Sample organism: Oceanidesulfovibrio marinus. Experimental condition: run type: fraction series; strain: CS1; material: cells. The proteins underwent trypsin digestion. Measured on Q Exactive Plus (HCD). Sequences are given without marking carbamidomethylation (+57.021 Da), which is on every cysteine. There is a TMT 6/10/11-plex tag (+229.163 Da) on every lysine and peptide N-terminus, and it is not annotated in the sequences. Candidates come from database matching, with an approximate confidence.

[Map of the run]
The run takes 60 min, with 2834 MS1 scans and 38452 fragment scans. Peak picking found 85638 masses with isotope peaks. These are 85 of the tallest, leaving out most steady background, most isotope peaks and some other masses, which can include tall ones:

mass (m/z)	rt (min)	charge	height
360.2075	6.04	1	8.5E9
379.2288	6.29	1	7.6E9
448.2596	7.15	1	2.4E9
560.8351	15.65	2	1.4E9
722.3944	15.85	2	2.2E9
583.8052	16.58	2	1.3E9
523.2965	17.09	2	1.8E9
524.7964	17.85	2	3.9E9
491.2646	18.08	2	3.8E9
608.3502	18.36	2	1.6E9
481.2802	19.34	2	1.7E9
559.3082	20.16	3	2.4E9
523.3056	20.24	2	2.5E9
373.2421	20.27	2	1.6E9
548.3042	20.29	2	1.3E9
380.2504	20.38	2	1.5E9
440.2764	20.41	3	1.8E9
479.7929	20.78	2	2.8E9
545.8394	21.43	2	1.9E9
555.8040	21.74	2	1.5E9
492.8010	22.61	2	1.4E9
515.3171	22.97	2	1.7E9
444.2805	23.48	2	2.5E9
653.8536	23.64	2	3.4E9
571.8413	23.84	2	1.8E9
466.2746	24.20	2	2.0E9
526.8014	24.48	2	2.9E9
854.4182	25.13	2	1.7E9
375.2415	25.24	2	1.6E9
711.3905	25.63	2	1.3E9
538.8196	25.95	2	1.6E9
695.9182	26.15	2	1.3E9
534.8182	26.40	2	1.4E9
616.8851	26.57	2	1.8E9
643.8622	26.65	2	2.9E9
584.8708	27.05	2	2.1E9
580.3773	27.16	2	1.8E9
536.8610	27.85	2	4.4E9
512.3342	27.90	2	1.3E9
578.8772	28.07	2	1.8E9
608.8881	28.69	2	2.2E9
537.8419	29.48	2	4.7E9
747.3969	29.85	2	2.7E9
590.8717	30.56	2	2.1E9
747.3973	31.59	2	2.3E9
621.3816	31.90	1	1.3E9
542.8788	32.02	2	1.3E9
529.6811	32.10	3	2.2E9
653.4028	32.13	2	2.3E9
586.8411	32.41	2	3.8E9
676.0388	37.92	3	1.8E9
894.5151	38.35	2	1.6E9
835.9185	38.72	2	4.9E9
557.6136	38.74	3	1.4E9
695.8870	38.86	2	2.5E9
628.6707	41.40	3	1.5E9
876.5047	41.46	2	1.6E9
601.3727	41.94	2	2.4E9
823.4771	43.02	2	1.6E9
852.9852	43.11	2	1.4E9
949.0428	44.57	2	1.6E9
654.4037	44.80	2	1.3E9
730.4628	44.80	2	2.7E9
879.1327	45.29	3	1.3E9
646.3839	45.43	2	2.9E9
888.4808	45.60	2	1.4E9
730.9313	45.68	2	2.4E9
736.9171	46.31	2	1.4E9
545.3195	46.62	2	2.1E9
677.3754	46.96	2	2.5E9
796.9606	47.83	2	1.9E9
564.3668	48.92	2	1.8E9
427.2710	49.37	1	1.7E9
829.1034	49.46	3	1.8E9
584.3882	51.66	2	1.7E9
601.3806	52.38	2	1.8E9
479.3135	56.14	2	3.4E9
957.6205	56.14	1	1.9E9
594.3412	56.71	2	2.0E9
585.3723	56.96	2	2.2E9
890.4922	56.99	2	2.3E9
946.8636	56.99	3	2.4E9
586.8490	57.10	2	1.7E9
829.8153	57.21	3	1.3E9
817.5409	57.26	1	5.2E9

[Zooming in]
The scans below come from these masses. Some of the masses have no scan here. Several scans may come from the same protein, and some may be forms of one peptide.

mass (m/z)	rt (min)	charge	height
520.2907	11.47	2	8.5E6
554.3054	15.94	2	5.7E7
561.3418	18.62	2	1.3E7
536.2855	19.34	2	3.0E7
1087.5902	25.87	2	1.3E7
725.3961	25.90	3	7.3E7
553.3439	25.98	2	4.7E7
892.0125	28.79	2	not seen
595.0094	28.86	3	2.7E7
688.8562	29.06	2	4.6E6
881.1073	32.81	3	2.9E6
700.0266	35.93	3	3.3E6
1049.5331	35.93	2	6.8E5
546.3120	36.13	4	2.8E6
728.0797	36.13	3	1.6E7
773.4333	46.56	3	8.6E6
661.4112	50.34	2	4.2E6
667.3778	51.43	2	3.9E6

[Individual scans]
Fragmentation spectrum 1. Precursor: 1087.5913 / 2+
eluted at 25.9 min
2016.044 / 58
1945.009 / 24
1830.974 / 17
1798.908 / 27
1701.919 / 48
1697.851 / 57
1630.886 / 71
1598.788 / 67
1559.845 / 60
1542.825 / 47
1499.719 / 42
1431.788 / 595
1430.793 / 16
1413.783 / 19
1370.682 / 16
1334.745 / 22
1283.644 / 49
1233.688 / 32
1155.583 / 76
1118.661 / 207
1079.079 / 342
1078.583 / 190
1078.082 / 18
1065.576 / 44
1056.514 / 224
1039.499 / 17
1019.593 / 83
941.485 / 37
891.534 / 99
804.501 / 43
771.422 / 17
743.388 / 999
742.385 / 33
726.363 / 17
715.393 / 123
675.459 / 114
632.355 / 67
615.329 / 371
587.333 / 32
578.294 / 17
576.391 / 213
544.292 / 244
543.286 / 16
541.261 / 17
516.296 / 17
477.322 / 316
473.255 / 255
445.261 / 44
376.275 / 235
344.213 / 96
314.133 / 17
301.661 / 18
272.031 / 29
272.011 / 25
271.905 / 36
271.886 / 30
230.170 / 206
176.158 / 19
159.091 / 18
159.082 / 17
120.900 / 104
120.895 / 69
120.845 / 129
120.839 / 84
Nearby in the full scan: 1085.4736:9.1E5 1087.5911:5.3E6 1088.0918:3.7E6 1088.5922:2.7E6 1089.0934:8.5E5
Annotated peaks: {"y_1+ +K": 376.275, "y_2+ +T": 477.322, "y_3+ +V": 576.391, "y_4+ +V": 675.459, "y_5+ +E": 804.501, "y_6+ +S": 891.534, "y_7+ +Q": 1019.593, "y_8+ +V": 1118.661, "y_9+ +D": 1233.688, "y_10+ +T": 1334.745, "y_11+ +P": 1431.788, "y_12+ +Q": 1559.845, "y_13+ +A": 1630.886, "y_14+ +A": 1701.919, "y_15+ +E": 1830.974, "b_1+ +N": 344.213, "b_2+ +E": 473.255, "b_3+ +A": 544.292, "b_4+ +A": 615.329, "b_5+ +Q": 743.388, "b_7+ +PT": 941.485, "b_8+ +D": 1056.514, "b_9+ +V": 1155.583, "b_10+ +Q": 1283.644, "b_11+ +S": 1370.682, "b_12+ +E": 1499.719, "b_13+ +V": 1598.788, "b_14+ +V": 1697.851, "b_15+ +T": 1798.908, "y_11-H2O+": 1413.783, "y_12-NH3+": 1542.825, "y_12-H2O++": 771.422, "b_5-NH3+": 726.363, "a_2+": 445.261, "a_3+": 516.296, "a_4+": 587.333, "a_5+": 715.393, "prec-H2O++": 1078.583, "prec-NH3++": 1079.079, "int(PTD)": 314.133, "int(PTDVQ)": 541.261, "whole tag": 230.170}
ID: NEAAQPTDVQSEVVTK, probability 99%
From: M20 family metallo-hydrolase (E8L03_03515, A0ABX6NDB2)

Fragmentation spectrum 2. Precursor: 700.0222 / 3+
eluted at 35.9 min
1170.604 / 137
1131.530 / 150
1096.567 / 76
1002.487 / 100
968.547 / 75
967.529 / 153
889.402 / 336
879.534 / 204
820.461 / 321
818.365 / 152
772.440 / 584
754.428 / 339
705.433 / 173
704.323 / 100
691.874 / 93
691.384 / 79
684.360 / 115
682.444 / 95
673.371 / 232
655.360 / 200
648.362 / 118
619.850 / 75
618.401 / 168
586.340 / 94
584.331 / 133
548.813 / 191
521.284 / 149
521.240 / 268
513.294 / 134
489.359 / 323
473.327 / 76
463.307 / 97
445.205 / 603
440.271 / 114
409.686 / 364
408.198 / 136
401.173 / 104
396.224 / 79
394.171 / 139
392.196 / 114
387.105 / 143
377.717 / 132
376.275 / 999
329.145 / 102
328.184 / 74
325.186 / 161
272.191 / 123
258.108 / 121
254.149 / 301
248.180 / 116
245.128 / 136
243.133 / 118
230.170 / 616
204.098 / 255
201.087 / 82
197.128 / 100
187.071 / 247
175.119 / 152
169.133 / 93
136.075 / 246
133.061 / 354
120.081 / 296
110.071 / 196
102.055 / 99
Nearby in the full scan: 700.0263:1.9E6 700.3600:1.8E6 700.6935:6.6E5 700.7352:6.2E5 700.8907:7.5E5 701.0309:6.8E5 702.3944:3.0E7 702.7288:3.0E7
Annotated peaks: {"y_1+ +K": 376.275, "y_2+ +I": 489.359, "y_3+ +E": 618.401, "y_4+ +S": 705.433, "y_5+ +N[Deamidated]": 820.461, "y_6+ +F": 967.529, "y_7+ +E": 1096.567, "b_4+": 704.323, "b_5+ +N": 818.365, "b_6+ +A": 889.402, "b_7+ +L": 1002.487, "b_8+ +E": 1131.530, "imm. E": 102.055, "imm. F": 120.081, "whole tag": 230.170}
ID: ECANNALEFN[Deamidated]SEIK, probability 99%
From: 4Fe-4S ferredoxin (DQK91_18085, A0A6P1ZBW3)

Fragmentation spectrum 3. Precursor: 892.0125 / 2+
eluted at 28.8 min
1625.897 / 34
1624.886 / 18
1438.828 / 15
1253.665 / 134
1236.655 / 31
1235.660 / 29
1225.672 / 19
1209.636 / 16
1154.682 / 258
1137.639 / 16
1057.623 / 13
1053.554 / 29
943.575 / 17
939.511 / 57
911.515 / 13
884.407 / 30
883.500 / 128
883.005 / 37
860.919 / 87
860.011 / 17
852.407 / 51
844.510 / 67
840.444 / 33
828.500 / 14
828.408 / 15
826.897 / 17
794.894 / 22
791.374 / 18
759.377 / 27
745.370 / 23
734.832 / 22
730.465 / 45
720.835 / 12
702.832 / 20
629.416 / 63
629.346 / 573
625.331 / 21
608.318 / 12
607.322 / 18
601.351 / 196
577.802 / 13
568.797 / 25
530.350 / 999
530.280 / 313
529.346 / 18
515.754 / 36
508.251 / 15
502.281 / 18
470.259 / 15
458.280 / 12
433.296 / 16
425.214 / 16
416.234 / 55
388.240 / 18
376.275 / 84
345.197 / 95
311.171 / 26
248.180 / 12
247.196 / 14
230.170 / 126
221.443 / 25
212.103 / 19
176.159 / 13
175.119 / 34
Annotated peaks: {"y_1+ +K": 376.275, "y_2+ +G": 433.296, "y_3+ +P": 530.350, "y_4+ +V": 629.416, "y_5+ +T": 730.465, "y_6+ +N": 844.510, "y_7+ +V": 943.575, "y_8+ +N": 1057.623, "y_9+ +P": 1154.682, "y_12+ +ANV": 1438.828, "b_1+ +D": 345.197, "b_2+ +A": 416.234, "b_3+ +N": 530.280, "b_4+ +V": 629.346, "b_6+ +PN": 840.444, "b_7+ +V": 939.511, "b_8+ +N": 1053.554, "b_10+ +TV": 1253.665, "y_9-NH3+": 1137.639, "b_10-H2O+": 1235.660, "b_10-NH3+": 1236.655, "a_2+": 388.240, "a_3+": 502.281, "a_4+": 601.351, "a_7+": 911.515, "a_10+": 1225.672, "prec-H2O++": 883.005, "prec-NH3++": 883.500, "int(PN)": 212.103, "int(NVP)": 311.171, "int(NVPN)": 425.214, "int(PNVNTV)": 625.331, "whole tag": 230.170}
ID: DANVPNVNTVPGK, probability 99%
From: M20 family metallo-hydrolase (E8L03_03515, A0ABX6NDB2)

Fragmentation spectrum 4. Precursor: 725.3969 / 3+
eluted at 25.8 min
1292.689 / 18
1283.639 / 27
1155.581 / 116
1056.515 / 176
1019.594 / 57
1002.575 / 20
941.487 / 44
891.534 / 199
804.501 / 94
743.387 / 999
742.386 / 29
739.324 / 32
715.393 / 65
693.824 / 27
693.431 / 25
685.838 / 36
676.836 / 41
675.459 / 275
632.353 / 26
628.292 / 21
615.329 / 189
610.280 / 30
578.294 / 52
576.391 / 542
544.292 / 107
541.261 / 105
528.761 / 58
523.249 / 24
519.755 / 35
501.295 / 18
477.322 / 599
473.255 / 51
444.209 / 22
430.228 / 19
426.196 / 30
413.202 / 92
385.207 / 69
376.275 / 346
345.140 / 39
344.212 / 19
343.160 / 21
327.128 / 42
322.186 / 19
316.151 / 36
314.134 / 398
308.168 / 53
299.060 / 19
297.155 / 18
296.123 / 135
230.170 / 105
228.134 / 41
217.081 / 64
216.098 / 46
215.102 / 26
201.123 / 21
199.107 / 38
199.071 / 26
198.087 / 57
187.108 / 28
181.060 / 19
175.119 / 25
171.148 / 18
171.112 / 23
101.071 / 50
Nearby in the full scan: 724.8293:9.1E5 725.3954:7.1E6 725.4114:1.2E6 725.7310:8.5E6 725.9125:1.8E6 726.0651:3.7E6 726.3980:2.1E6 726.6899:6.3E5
Same neutral mass as scan 1, in a different charge state and at about the same time. The peaks in common include scan 1's b_10+, y_1+, y_2+, y_3+, y_4+, y_5+, y_6+ and y_7+.
Annotated peaks: {"y_1+ +K": 376.275, "y_2+ +T": 477.322, "y_3+ +V": 576.391, "y_4+ +V": 675.459, "y_5+ +E": 804.501, "y_6+ +S": 891.534, "y_7+ +Q": 1019.594, "b_1+ +N": 344.212, "b_2+ +E": 473.255, "b_3+ +A": 544.292, "b_4+ +A": 615.329, "b_5+ +Q": 743.387, "b_7+ +PT": 941.487, "b_8+ +D": 1056.515, "b_9+ +V": 1155.581, "b_10+ +Q": 1283.639, "y_7-H2O++": 501.295, "a_5+": 715.393, "int(PT-CO)": 171.112, "int(DV-CO)": 187.108, "int(QS-H2O)": 198.087, "int(TD-H2O)": 199.071, "int(PT)": 199.107, "int(VT)": 201.123, "int(DV)": 215.102, "int(QS)": 216.098, "int(TD)": 217.081, "int(VQ)": 228.134, "int(PTD-H2O)": 296.123, "int(AQP)": 297.155, "int(PTD)": 314.134, "int(TDV)": 316.151, "int(QSE-H2O)": 327.128, "int(DVQ)": 343.160, "int(QSE)": 345.140, "int(PTDV)": 413.202, "int(TDVQ)": 444.209, "int(PTDVQ)": 541.261, "int(PTDVQS)": 628.292, "imm. Q": 101.071, "whole tag": 230.170}
ID: NEAAQPTDVQSEVVTK, probability 99%
From: M20 family metallo-hydrolase (E8L03_03515, A0ABX6NDB2)

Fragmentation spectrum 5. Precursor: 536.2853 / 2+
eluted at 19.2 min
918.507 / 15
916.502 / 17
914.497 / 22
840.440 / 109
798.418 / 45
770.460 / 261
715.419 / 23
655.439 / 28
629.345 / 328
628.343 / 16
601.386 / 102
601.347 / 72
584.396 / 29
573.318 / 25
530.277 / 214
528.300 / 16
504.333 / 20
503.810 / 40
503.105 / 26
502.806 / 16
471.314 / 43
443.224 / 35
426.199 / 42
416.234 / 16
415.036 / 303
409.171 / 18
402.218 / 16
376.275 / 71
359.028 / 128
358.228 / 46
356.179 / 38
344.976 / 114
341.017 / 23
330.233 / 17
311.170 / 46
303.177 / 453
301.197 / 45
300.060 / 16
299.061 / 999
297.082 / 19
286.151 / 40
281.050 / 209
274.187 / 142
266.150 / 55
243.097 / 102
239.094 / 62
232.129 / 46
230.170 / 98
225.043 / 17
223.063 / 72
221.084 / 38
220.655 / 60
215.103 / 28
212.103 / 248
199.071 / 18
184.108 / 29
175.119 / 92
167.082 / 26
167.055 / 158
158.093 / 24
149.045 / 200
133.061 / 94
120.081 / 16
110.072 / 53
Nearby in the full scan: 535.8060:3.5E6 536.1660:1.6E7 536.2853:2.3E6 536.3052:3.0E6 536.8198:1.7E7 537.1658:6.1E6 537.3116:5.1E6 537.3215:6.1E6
Compared with scan 3, this peptide measures about 711.45 Da lighter. The peaks in common include scan 3's b_2+, b_3+, b_4+ and b_6+. Moved by the same mass: scan 3's y_6+ to 133.061 (y_1+ here), y_9+ to 443.224 (y_4+ here).
Annotated peaks: {"y_1+ +N": 133.061, "y_2+ +V": 232.129, "y_4+ +PN": 443.224, "b_2+ +DA": 416.234, "b_3+ +N": 530.277, "b_4+ +V": 629.345, "b_6+ +PN": 840.440, "y_2-NH3+": 215.103, "y_4-NH3+": 426.199, "a_4+": 601.347, "whole tag": 230.170}
ID: DANVPNVN, probability 98%
From: M20 family metallo-hydrolase (E8L03_03515, A0ABX6NDB2)

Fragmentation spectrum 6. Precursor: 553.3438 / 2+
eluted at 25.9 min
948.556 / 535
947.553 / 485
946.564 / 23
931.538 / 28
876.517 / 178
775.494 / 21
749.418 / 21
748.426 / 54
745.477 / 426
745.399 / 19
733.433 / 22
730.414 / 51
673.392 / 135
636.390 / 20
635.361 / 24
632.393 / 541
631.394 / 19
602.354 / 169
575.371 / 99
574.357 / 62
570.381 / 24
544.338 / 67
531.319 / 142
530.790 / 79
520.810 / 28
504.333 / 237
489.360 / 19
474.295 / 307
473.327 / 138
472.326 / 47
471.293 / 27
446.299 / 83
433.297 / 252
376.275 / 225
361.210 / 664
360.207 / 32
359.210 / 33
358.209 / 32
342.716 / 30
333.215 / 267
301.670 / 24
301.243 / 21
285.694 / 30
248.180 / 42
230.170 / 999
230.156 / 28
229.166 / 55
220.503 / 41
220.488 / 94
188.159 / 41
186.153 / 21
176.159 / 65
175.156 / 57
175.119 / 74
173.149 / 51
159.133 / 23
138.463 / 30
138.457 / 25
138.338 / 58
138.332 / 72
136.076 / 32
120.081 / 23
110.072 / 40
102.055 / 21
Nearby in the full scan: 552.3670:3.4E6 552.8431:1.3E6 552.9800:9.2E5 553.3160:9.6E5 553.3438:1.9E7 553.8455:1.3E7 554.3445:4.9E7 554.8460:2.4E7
Annotated peaks: {"y_1+ +K": 376.275, "y_2+ +G": 433.297, "y_3+ +A": 504.333, "y_4+ +A": 575.371, "y_5+ +G": 632.393, "y_6+ +L": 745.477, "b_1+ +M": 361.210, "b_2+ +L": 474.295, "b_3+ +G": 531.319, "b_4+ +A": 602.354, "b_5+ +A": 673.392, "b_6+ +G": 730.414, "a_1+": 333.215, "a_2+": 446.299, "a_4+": 574.357, "prec-H2O++": 544.338, "whole tag": 230.170}
ID: MLGAAGK, probability 99%
From: M20 family metallo-hydrolase (E8L03_03515, A0ABX6NDB2)

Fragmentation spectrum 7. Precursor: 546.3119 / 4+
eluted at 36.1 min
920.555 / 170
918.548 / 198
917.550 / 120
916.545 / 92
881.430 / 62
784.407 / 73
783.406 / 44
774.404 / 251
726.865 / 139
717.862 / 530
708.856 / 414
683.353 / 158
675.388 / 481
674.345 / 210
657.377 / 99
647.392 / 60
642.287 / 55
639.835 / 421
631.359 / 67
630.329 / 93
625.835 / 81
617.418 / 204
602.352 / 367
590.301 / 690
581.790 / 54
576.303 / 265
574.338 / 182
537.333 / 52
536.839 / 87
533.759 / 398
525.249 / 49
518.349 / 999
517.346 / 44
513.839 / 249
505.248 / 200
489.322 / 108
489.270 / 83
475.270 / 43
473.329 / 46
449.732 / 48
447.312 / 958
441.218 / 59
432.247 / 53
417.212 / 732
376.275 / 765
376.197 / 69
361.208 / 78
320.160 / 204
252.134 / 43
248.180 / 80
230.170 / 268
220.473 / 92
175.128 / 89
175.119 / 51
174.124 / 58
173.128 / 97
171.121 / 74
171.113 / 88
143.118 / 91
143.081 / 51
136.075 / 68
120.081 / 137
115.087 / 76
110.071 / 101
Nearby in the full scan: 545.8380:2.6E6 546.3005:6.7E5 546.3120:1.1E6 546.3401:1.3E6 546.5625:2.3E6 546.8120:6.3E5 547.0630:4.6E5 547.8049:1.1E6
Annotated peaks: {"y_1+ +K": 376.275, "y_2+ +A": 447.312, "y_3+ +A": 518.349, "y_4+ +V": 617.418, "b_4+": 630.329, "b_6+ +NH": 881.430, "b_6++": 441.218, "b_7++ +Q": 505.248, "b_8++ +G": 533.759, "b_9++ +I": 590.301, "b_10++ +V": 639.835, "b_11++ +S": 683.353, "b_12++ +S": 726.865, "b_13++ +L": 783.406, "b_8-NH3++": 525.249, "b_9-NH3++": 581.790, "b_11-H2O++": 674.345, "b_12-H2O++": 717.862, "b_13-H2O++": 774.404, "int(AA-CO)": 115.087, "int(AA)": 143.081, "int(GI-CO)": 143.118, "int(GI)": 171.113, "imm. H": 110.071, "whole tag": 230.170}
ID: GVEDNHQGIVSSLVAAK, probability 99%
From: M20 family metallo-hydrolase (E8L03_03515, A0ABX6NDB2)

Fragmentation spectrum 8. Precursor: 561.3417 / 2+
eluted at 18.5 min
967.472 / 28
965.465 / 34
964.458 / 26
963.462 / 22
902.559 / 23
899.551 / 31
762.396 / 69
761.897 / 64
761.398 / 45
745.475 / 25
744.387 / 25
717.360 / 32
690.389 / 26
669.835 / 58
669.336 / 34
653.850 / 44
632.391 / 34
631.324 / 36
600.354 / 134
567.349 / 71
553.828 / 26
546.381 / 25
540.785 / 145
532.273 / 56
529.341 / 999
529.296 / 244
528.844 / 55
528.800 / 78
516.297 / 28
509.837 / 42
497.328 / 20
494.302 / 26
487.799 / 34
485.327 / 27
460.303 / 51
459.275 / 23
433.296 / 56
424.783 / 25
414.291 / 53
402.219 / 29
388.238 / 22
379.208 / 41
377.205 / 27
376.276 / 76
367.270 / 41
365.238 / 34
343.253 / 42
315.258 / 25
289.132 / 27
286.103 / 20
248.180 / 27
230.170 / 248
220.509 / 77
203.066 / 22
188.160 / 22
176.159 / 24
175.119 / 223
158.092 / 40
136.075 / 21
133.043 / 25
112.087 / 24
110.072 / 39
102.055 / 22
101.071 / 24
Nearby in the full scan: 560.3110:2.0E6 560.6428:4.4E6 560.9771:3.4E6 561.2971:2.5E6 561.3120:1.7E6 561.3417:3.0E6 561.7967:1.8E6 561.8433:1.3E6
Relative to scan 6, the neutral mass is about 16.00 Da heavier. Shared peaks include that scan's y_1+, y_2+, y_5+ and y_6+. Shifted by that mass: scan 6's b_1+ to 377.205.
Annotated peaks: {"y_1+ +K": 376.276, "y_2+ +G": 433.296, "y_5+ +GAA": 632.391, "y_6+ +L": 745.475, "b_1+ +M[Oxidation]": 377.205, "b_3-H2O+": 529.296, "prec-CH4SO++": 529.341, "whole tag": 230.170}
ID: M[Oxidation]LGAAGK, probability 55%; anything else, probability 45%
From: M20 family metallo-hydrolase (E8L03_03515, A0ABX6NDB2), if the peptide is right

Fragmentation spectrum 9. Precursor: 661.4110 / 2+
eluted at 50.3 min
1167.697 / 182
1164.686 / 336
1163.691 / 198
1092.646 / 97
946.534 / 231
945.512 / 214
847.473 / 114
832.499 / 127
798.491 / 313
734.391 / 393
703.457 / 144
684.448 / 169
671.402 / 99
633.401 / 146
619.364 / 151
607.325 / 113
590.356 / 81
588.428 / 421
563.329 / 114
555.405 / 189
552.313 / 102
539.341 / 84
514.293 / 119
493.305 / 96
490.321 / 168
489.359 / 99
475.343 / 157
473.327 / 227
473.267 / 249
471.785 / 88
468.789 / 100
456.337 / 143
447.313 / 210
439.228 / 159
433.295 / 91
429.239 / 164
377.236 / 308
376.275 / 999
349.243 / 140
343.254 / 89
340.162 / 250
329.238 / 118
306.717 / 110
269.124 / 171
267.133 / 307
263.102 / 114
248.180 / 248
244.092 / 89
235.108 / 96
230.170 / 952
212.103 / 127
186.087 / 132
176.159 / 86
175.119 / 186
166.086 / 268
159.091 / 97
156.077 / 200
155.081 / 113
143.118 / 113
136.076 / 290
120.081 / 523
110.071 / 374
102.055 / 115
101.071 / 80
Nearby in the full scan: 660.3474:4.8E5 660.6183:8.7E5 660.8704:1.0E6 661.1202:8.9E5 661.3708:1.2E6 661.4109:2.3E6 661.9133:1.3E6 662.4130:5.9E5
Annotated peaks: {"y_1+ +K": 376.275, "y_2+ +V": 475.343, "y_3+ +L": 588.428, "y_4+ +D": 703.457, "y_5+ +E": 832.499, "b_1+ +F": 377.236, "b_2+ +L": 490.321, "b_3+ +E": 619.364, "b_4+ +D": 734.391, "b_5+ +L": 847.473, "b_6+ +V": 946.534, "a_1+": 349.243, "imm. E": 102.055, "imm. F": 120.081, "whole tag": 230.170}
ID: FLEDLVK, probability 99%
From: Amphi-Trp domain-containing protein (DQK91_00580, A0A6P1ZMD8)

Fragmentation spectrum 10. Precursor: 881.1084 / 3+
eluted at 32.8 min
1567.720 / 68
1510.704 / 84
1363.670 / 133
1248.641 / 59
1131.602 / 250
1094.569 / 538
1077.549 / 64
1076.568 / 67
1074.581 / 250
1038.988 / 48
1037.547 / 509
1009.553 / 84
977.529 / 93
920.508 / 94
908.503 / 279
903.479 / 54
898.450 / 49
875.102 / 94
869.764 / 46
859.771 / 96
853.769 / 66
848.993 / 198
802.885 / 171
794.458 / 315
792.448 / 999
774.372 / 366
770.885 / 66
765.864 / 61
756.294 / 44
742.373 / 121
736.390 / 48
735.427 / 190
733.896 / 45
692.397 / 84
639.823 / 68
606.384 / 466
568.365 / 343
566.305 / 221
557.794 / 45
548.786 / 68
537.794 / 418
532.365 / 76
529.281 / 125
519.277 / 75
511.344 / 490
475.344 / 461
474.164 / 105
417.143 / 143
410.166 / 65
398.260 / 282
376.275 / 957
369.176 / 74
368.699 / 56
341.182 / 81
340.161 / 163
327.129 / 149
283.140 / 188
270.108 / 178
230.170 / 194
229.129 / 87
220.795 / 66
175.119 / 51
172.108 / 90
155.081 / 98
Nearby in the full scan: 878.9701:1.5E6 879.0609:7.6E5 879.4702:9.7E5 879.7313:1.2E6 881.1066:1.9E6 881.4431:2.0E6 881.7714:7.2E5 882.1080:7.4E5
Annotated peaks: {"y_1+ +K": 376.275, "y_2+ +V": 475.344, "y_3+ +M": 606.384, "y_4+ +E": 735.427, "y_5+ +G": 792.448, "y_6+ +Q": 920.508, "y_7+ +G": 977.529, "y_8+ +P": 1074.581, "y_8++": 537.794, "y_9+ +G": 1131.602, "y_9++": 566.305, "y_10++ +M[Oxidation]": 639.823, "y_13++ +PGD": 774.372, "y_14++ +G": 802.885, "b_2+ +PA": 398.260, "b_3+ +L": 511.344, "b_4+ +G": 568.365, "b_6+ +PE": 794.458, "b_7+ +N": 908.503, "b_8+ +E": 1037.547, "b_9+ +G": 1094.569, "b_11+ +PG": 1248.641, "b_12+ +D": 1363.670, "b_13+ +M[Oxidation]": 1510.704, "b_14+ +G": 1567.720, "y_6-NH3+": 903.479, "y_8-NH3++": 529.281, "y_9-NH3++": 557.794, "y_13-CH4SO++": 742.373, "y_13-NH3++": 765.864, "y_14-CH4SO++": 770.885, "b_9-NH3+": 1077.549, "a_8+": 1009.553, "prec-CH4SO+++": 859.771, "prec-H2O+++": 875.102, "int(GP)": 155.081, "int(PGD)": 270.108, "int(PGQ)": 283.140, "int(GPGD)": 327.129, "int(GPGQ)": 340.161, "int(PGDM[Oxidation])": 417.143, "int(PGDM[Oxidation]G)": 474.164, "whole tag": 230.170}
ID: PALGPENEGPGDM[Oxidation]GPGQGEMVK, probability 99%
From: M20 family metallo-hydrolase (E8L03_03515, A0ABX6NDB2)

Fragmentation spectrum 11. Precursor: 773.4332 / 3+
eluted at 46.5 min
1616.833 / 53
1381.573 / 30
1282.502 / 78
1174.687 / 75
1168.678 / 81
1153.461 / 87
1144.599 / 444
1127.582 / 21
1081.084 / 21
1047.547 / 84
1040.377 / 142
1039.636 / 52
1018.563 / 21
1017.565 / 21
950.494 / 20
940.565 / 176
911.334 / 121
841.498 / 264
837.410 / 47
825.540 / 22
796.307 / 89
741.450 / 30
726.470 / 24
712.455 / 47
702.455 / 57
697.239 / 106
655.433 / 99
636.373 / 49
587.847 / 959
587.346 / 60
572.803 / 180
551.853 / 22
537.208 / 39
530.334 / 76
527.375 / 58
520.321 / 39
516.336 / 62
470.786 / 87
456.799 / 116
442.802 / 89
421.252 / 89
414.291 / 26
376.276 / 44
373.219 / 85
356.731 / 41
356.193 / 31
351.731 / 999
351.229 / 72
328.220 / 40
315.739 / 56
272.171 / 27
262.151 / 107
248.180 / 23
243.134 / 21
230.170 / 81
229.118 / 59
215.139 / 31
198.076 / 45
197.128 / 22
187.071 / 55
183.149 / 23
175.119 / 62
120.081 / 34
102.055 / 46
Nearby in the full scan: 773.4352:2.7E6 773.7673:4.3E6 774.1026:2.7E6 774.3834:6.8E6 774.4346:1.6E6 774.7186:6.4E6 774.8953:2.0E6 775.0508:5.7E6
Annotated peaks: {"y_1+ +R": 175.119, "y_3+ +PT": 373.219, "y_7+": 837.410, "y_8+ +I": 950.494, "y_9+ +P": 1047.547, "y_10+ +P": 1144.599, "y_10++": 572.803, "y_14+": 1616.833, "b_2+ +KD": 702.455, "b_2++": 351.731, "b_4++ +PL": 456.799, "b_5++ +F": 530.334, "b_6+ +D": 1174.687, "b_6++": 587.847, "b_7++ +P": 636.373, "y_3-NH3+": 356.193, "y_10-NH3+": 1127.582, "imm. E": 102.055, "imm. F": 120.081, "whole tag": 230.170}
ID: KDPLFDPPISTFEPTR, probability 99%
From: M20 family metallo-hydrolase (E8L03_03515, A0ABX6NDB2)
Likely co-fragmented peptide: LALQGEVVEIEDVCCDSR (3+, m/z 774.38): y_2+ 262.151, b_2+ 414.291, b_3+ 527.375, y_4+ 537.208, b_4+ 655.433, y_5+ 697.239, b_5+ 712.455, y_6+ 796.307, b_6+ 841.498, y_7+ 911.334, b_7+ 940.565, b_8+ 1039.636, y_8+ 1040.377, y_9+ 1153.461, b_9+ 1168.678, y_10+ 1282.502, y_11+ 1381.573

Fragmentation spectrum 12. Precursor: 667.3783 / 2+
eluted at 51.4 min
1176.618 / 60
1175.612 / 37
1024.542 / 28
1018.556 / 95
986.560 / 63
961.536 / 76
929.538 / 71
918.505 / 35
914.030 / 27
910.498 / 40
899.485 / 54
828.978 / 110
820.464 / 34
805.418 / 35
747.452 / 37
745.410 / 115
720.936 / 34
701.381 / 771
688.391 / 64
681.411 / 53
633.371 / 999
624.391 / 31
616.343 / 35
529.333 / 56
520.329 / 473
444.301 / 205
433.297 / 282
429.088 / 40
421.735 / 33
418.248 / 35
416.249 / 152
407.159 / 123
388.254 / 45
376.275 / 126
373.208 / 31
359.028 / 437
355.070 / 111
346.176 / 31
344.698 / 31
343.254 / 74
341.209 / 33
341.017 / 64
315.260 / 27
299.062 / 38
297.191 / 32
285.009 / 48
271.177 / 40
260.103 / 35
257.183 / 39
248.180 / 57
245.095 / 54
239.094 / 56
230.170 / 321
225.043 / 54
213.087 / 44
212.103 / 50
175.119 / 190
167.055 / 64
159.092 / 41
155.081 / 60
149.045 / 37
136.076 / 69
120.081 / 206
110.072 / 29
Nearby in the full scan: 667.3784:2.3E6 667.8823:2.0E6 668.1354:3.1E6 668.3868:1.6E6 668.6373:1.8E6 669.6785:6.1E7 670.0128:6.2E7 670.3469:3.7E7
Annotated peaks: {"y_1+ +R": 175.119, "y_5+": 633.371, "y_7+ +GD": 805.418, "y_8+ +I": 918.505, "b_1+ +W": 416.249, "b_2+ +I": 529.333, "b_4+ +GD": 701.381, "y_2-NH3+": 271.177, "y_5-NH3+": 616.343, "a_1+": 388.254, "int(PFT)": 346.176, "imm. F": 120.081, "imm. W": 159.092, "whole tag": 230.170}
ID: WIGDPFTLR, probability 95%
From: M20 family metallo-hydrolase (E8L03_03515, A0ABX6NDB2)

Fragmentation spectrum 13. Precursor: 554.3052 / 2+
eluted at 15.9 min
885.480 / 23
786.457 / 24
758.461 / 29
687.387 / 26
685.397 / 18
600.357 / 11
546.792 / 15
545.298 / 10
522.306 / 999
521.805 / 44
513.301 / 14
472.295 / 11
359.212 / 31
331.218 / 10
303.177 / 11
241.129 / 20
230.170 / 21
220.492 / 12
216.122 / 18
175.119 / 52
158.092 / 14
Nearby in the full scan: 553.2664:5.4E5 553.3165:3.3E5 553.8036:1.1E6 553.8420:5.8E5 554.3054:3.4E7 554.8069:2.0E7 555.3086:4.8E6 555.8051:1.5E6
Annotated peaks: {"y_1+ +R": 175.119, "b_1+ +E": 359.212, "b_2+ +I": 472.295, "b_4+ +GA": 600.357, "b_5+ +S": 687.387, "b_6+ +V": 786.457, "y_1-NH3+": 158.092, "y_7-CH4SO+": 685.397, "a_1+": 331.218, "a_6+": 758.461, "prec-CH4SO++": 522.306, "prec-H2O++": 545.298, "whole tag": 230.170}
ID: EIGASVM[Oxidation]R, probability 90%
From: M20 family metallo-hydrolase (E8L03_03515, A0ABX6NDB2)

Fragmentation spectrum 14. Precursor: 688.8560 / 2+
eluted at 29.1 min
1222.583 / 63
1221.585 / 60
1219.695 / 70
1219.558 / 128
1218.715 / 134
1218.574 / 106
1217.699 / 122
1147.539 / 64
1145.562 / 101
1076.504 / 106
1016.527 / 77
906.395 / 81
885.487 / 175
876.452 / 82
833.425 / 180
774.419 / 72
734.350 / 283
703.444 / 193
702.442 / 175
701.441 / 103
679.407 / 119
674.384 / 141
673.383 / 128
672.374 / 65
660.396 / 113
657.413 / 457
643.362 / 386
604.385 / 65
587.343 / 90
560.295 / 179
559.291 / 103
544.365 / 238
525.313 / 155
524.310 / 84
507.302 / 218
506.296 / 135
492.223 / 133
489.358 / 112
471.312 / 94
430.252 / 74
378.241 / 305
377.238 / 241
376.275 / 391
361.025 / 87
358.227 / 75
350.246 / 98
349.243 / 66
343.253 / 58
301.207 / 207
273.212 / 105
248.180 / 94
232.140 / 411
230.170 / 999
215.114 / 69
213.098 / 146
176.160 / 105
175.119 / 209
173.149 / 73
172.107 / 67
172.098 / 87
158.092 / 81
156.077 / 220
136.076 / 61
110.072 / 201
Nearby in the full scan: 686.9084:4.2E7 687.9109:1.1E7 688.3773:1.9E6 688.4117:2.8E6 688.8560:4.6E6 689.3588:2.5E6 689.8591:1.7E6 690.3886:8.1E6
Annotated peaks: {"y_1+ +R": 175.119, "y_2+ +G": 232.140, "y_4+ +ME": 492.223, "y_6+ +IE": 734.350, "y_8+ +GD": 906.395, "y_10+ +GI": 1076.504, "b_1+ +A": 301.207, "b_2+ +G": 358.227, "b_3+ +I": 471.312, "b_5+ +GD": 643.362, "b_7+ +IE": 885.487, "b_8+ +M": 1016.527, "b_9+ +E": 1145.562, "y_1-NH3+": 158.092, "y_2-NH3+": 215.114, "a_1+": 273.212, "whole tag": 230.170}
ID: AGIGDIEMEGR, probability 99%
From: 4Fe-4S ferredoxin (DQK91_18085, A0A6P1ZBW3)

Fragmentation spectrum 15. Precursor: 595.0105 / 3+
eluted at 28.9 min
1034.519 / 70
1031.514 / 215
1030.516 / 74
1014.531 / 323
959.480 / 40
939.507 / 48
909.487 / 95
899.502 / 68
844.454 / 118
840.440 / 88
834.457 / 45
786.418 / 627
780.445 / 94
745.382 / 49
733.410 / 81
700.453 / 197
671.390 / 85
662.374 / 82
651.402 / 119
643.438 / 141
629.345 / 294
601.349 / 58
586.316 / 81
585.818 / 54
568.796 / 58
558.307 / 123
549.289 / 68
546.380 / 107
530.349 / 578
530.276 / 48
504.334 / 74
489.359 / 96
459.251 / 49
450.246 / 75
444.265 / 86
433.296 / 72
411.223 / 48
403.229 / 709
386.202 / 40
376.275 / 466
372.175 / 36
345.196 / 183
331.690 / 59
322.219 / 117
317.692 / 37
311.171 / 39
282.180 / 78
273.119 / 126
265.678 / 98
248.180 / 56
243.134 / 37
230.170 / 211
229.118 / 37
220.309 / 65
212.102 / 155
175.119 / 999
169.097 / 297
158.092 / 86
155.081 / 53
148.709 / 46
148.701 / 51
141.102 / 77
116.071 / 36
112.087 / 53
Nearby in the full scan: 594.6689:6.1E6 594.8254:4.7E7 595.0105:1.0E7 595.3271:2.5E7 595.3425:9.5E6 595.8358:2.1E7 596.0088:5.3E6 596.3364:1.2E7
The same neutral mass as scan 3, at another charge and at about the same time. Shared peaks include scan 3's b_1+, b_3+, b_4+, b_6+, b_7+, y_1+, y_2+ and y_3+.
Annotated peaks: {"y_1+ +K": 376.275, "y_2+ +G": 433.296, "y_3+ +P": 530.349, "y_3++": 265.678, "b_1+ +D": 345.196, "b_3+ +AN": 530.276, "b_4+ +V": 629.345, "b_6+ +PN": 840.440, "b_7+ +V": 939.507, "a_4+": 601.349, "int(NVP)": 311.171, "whole tag": 230.170}
ID: DANVPNVNTVPGK, probability 99%
From: M20 family metallo-hydrolase (E8L03_03515, A0ABX6NDB2)
Likely co-fragmented peptide: DVNLDLDR (2+, m/z 594.82): y_1+ 175.119, y_3+ 403.229, b_2+ 444.265, b_3+ 558.307, b_4+ 671.390, y_6+ 745.382, b_5+ 786.418, y_7+ 844.454, b_6+ 899.502, b_7+ 1014.531

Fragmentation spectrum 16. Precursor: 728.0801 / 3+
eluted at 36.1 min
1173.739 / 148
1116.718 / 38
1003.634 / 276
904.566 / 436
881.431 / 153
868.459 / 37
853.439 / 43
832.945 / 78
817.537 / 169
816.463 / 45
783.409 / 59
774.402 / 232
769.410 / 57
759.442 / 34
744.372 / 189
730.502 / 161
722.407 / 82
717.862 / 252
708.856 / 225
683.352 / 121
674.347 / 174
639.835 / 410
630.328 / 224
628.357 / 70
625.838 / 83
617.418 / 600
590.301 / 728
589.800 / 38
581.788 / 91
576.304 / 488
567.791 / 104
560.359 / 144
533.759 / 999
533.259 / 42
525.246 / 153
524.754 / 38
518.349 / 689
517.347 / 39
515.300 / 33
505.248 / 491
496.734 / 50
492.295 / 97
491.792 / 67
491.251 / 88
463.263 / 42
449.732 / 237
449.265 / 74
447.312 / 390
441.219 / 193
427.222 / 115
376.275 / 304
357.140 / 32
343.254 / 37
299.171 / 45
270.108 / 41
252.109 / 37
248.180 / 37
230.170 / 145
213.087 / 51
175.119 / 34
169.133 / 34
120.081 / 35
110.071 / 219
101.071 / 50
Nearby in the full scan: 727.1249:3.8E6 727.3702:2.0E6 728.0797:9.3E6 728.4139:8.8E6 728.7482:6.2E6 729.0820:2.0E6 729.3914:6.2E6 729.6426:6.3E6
The same neutral mass as scan 7, in a different charge state and at about the same time. The peaks in common include scan 7's b_9++, b_10++, b_11++, b_13++, y_1+, y_2+, y_3+ and y_4+.
Annotated peaks: {"y_1+ +K": 376.275, "y_2+ +A": 447.312, "y_3+ +A": 518.349, "y_4+ +V": 617.418, "y_5+ +L": 730.502, "y_6+ +S": 817.537, "y_7+ +S": 904.566, "y_8+ +V": 1003.634, "y_9+ +I": 1116.718, "y_10+ +G": 1173.739, "b_3+ +GVE": 515.300, "b_4+ +D": 630.328, "b_5+ +N": 744.372, "b_6+ +H": 881.431, "b_6++": 441.219, "b_7++ +Q": 505.248, "b_8++ +G": 533.759, "b_9++ +I": 590.301, "b_10++ +V": 639.835, "b_11++ +S": 683.352, "b_13++ +SL": 783.409, "b_14++ +V": 832.945, "b_15++ +A": 868.459, "b_7-NH3++": 496.734, "b_8-H2O++": 524.754, "b_8-NH3++": 525.246, "b_9-NH3++": 581.788, "b_11-H2O++": 674.347, "b_12-H2O++": 717.862, "b_13-H2O++": 774.402, "a_6+": 853.439, "prec-NH3+++": 722.407, "int(NH)": 252.109, "int(QGI)": 299.171, "imm. Q": 101.071, "imm. H": 110.071, "whole tag": 230.170}
ID: GVEDNHQGIVSSLVAAK, probability 99%
From: M20 family metallo-hydrolase (E8L03_03515, A0ABX6NDB2)

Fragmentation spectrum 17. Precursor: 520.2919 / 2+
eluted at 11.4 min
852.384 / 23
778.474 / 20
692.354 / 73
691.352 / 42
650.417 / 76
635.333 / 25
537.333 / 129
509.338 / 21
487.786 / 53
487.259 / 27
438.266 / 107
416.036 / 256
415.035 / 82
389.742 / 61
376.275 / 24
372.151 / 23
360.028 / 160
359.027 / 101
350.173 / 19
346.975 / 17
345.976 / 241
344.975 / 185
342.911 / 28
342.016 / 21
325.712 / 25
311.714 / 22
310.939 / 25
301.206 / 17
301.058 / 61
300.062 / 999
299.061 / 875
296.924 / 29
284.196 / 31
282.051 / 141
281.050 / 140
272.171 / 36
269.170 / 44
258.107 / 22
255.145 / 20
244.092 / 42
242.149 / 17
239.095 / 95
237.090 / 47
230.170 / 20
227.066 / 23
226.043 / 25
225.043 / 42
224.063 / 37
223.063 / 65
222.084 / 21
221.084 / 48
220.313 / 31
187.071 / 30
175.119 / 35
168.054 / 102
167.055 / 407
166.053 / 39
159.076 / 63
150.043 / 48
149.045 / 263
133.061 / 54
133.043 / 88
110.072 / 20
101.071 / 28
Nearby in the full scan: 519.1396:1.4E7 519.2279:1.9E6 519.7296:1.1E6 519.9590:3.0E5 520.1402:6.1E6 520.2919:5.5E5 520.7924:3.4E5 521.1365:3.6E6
Annotated peaks: {"y_1+ +N": 133.061, "b_1+ +A": 301.206, "b_2+ +H": 438.266, "b_3+ +V": 537.333, "b_4+ +I": 650.417, "b_4++": 325.712, "b_5+ +Q": 778.474, "b_5++": 389.742, "y_2-H2O+": 244.092, "y_3-H2O+": 372.151, "a_3+": 509.338, "imm. Q": 101.071, "imm. H": 110.072, "whole tag": 230.170}
ID: AHVIQEN, probability 75%; anything else, probability 25%
From: 4Fe-4S ferredoxin (DQK91_18085, A0A6P1ZBW3), if the peptide is right

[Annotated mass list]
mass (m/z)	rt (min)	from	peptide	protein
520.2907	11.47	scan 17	AHVIQEN (uncertain)	4Fe-4S ferredoxin (A0A6P1ZBW3), if the peptide is right
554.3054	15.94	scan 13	EIGASVM[Oxidation]R	M20 family metallo-hydrolase (A0ABX6NDB2)
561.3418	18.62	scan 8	M[Oxidation]LGAAGK (uncertain)	M20 family metallo-hydrolase (A0ABX6NDB2), if the peptide is right
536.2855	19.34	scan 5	DANVPNVN	M20 family metallo-hydrolase (A0ABX6NDB2)
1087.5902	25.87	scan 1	NEAAQPTDVQSEVVTK	M20 family metallo-hydrolase (A0ABX6NDB2)
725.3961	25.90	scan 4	NEAAQPTDVQSEVVTK	M20 family metallo-hydrolase (A0ABX6NDB2)
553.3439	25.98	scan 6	MLGAAGK	M20 family metallo-hydrolase (A0ABX6NDB2)
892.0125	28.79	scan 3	DANVPNVNTVPGK	M20 family metallo-hydrolase (A0ABX6NDB2)
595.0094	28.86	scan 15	DANVPNVNTVPGK	M20 family metallo-hydrolase (A0ABX6NDB2)
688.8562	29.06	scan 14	AGIGDIEMEGR	4Fe-4S ferredoxin (A0A6P1ZBW3)
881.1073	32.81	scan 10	PALGPENEGPGDM[Oxidation]GPGQGEMVK	M20 family metallo-hydrolase (A0ABX6NDB2)
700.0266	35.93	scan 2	ECANNALEFN[Deamidated]SEIK	4Fe-4S ferredoxin (A0A6P1ZBW3)
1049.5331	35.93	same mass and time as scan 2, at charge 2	ECANNALEFN[Deamidated]SEIK	4Fe-4S ferredoxin (A0A6P1ZBW3)
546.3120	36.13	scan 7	GVEDNHQGIVSSLVAAK	M20 family metallo-hydrolase (A0ABX6NDB2)
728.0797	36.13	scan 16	GVEDNHQGIVSSLVAAK	M20 family metallo-hydrolase (A0ABX6NDB2)
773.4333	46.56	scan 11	KDPLFDPPISTFEPTR	M20 family metallo-hydrolase (A0ABX6NDB2)
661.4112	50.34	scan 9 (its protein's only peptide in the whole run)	FLEDLVK	Amphi-Trp domain-containing protein (A0A6P1ZMD8) (rests on one peptide)
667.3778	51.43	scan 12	WIGDPFTLR	M20 family metallo-hydrolase (A0ABX6NDB2)

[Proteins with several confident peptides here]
- Scans 1, 3, 4, 5, 6, 7, 10, 11, 12, 13, 15 and 16: 9 peptides of M20 family metallo-hydrolase (E8L03_03515, A0ABX6NDB2). These scans cover residues 27-48, 111-119, 129-145, 255-270, 272-284, 308-315, 329-344 and 410-416 of its 416 residues. Scan 8 may belong here too.
- Scans 2 and 14: 2 peptides of 4Fe-4S ferredoxin (DQK91_18085, A0A6P1ZBW3). These scans cover residues 31-41 and 207-220 of its 377 residues. Scan 17 may belong here too.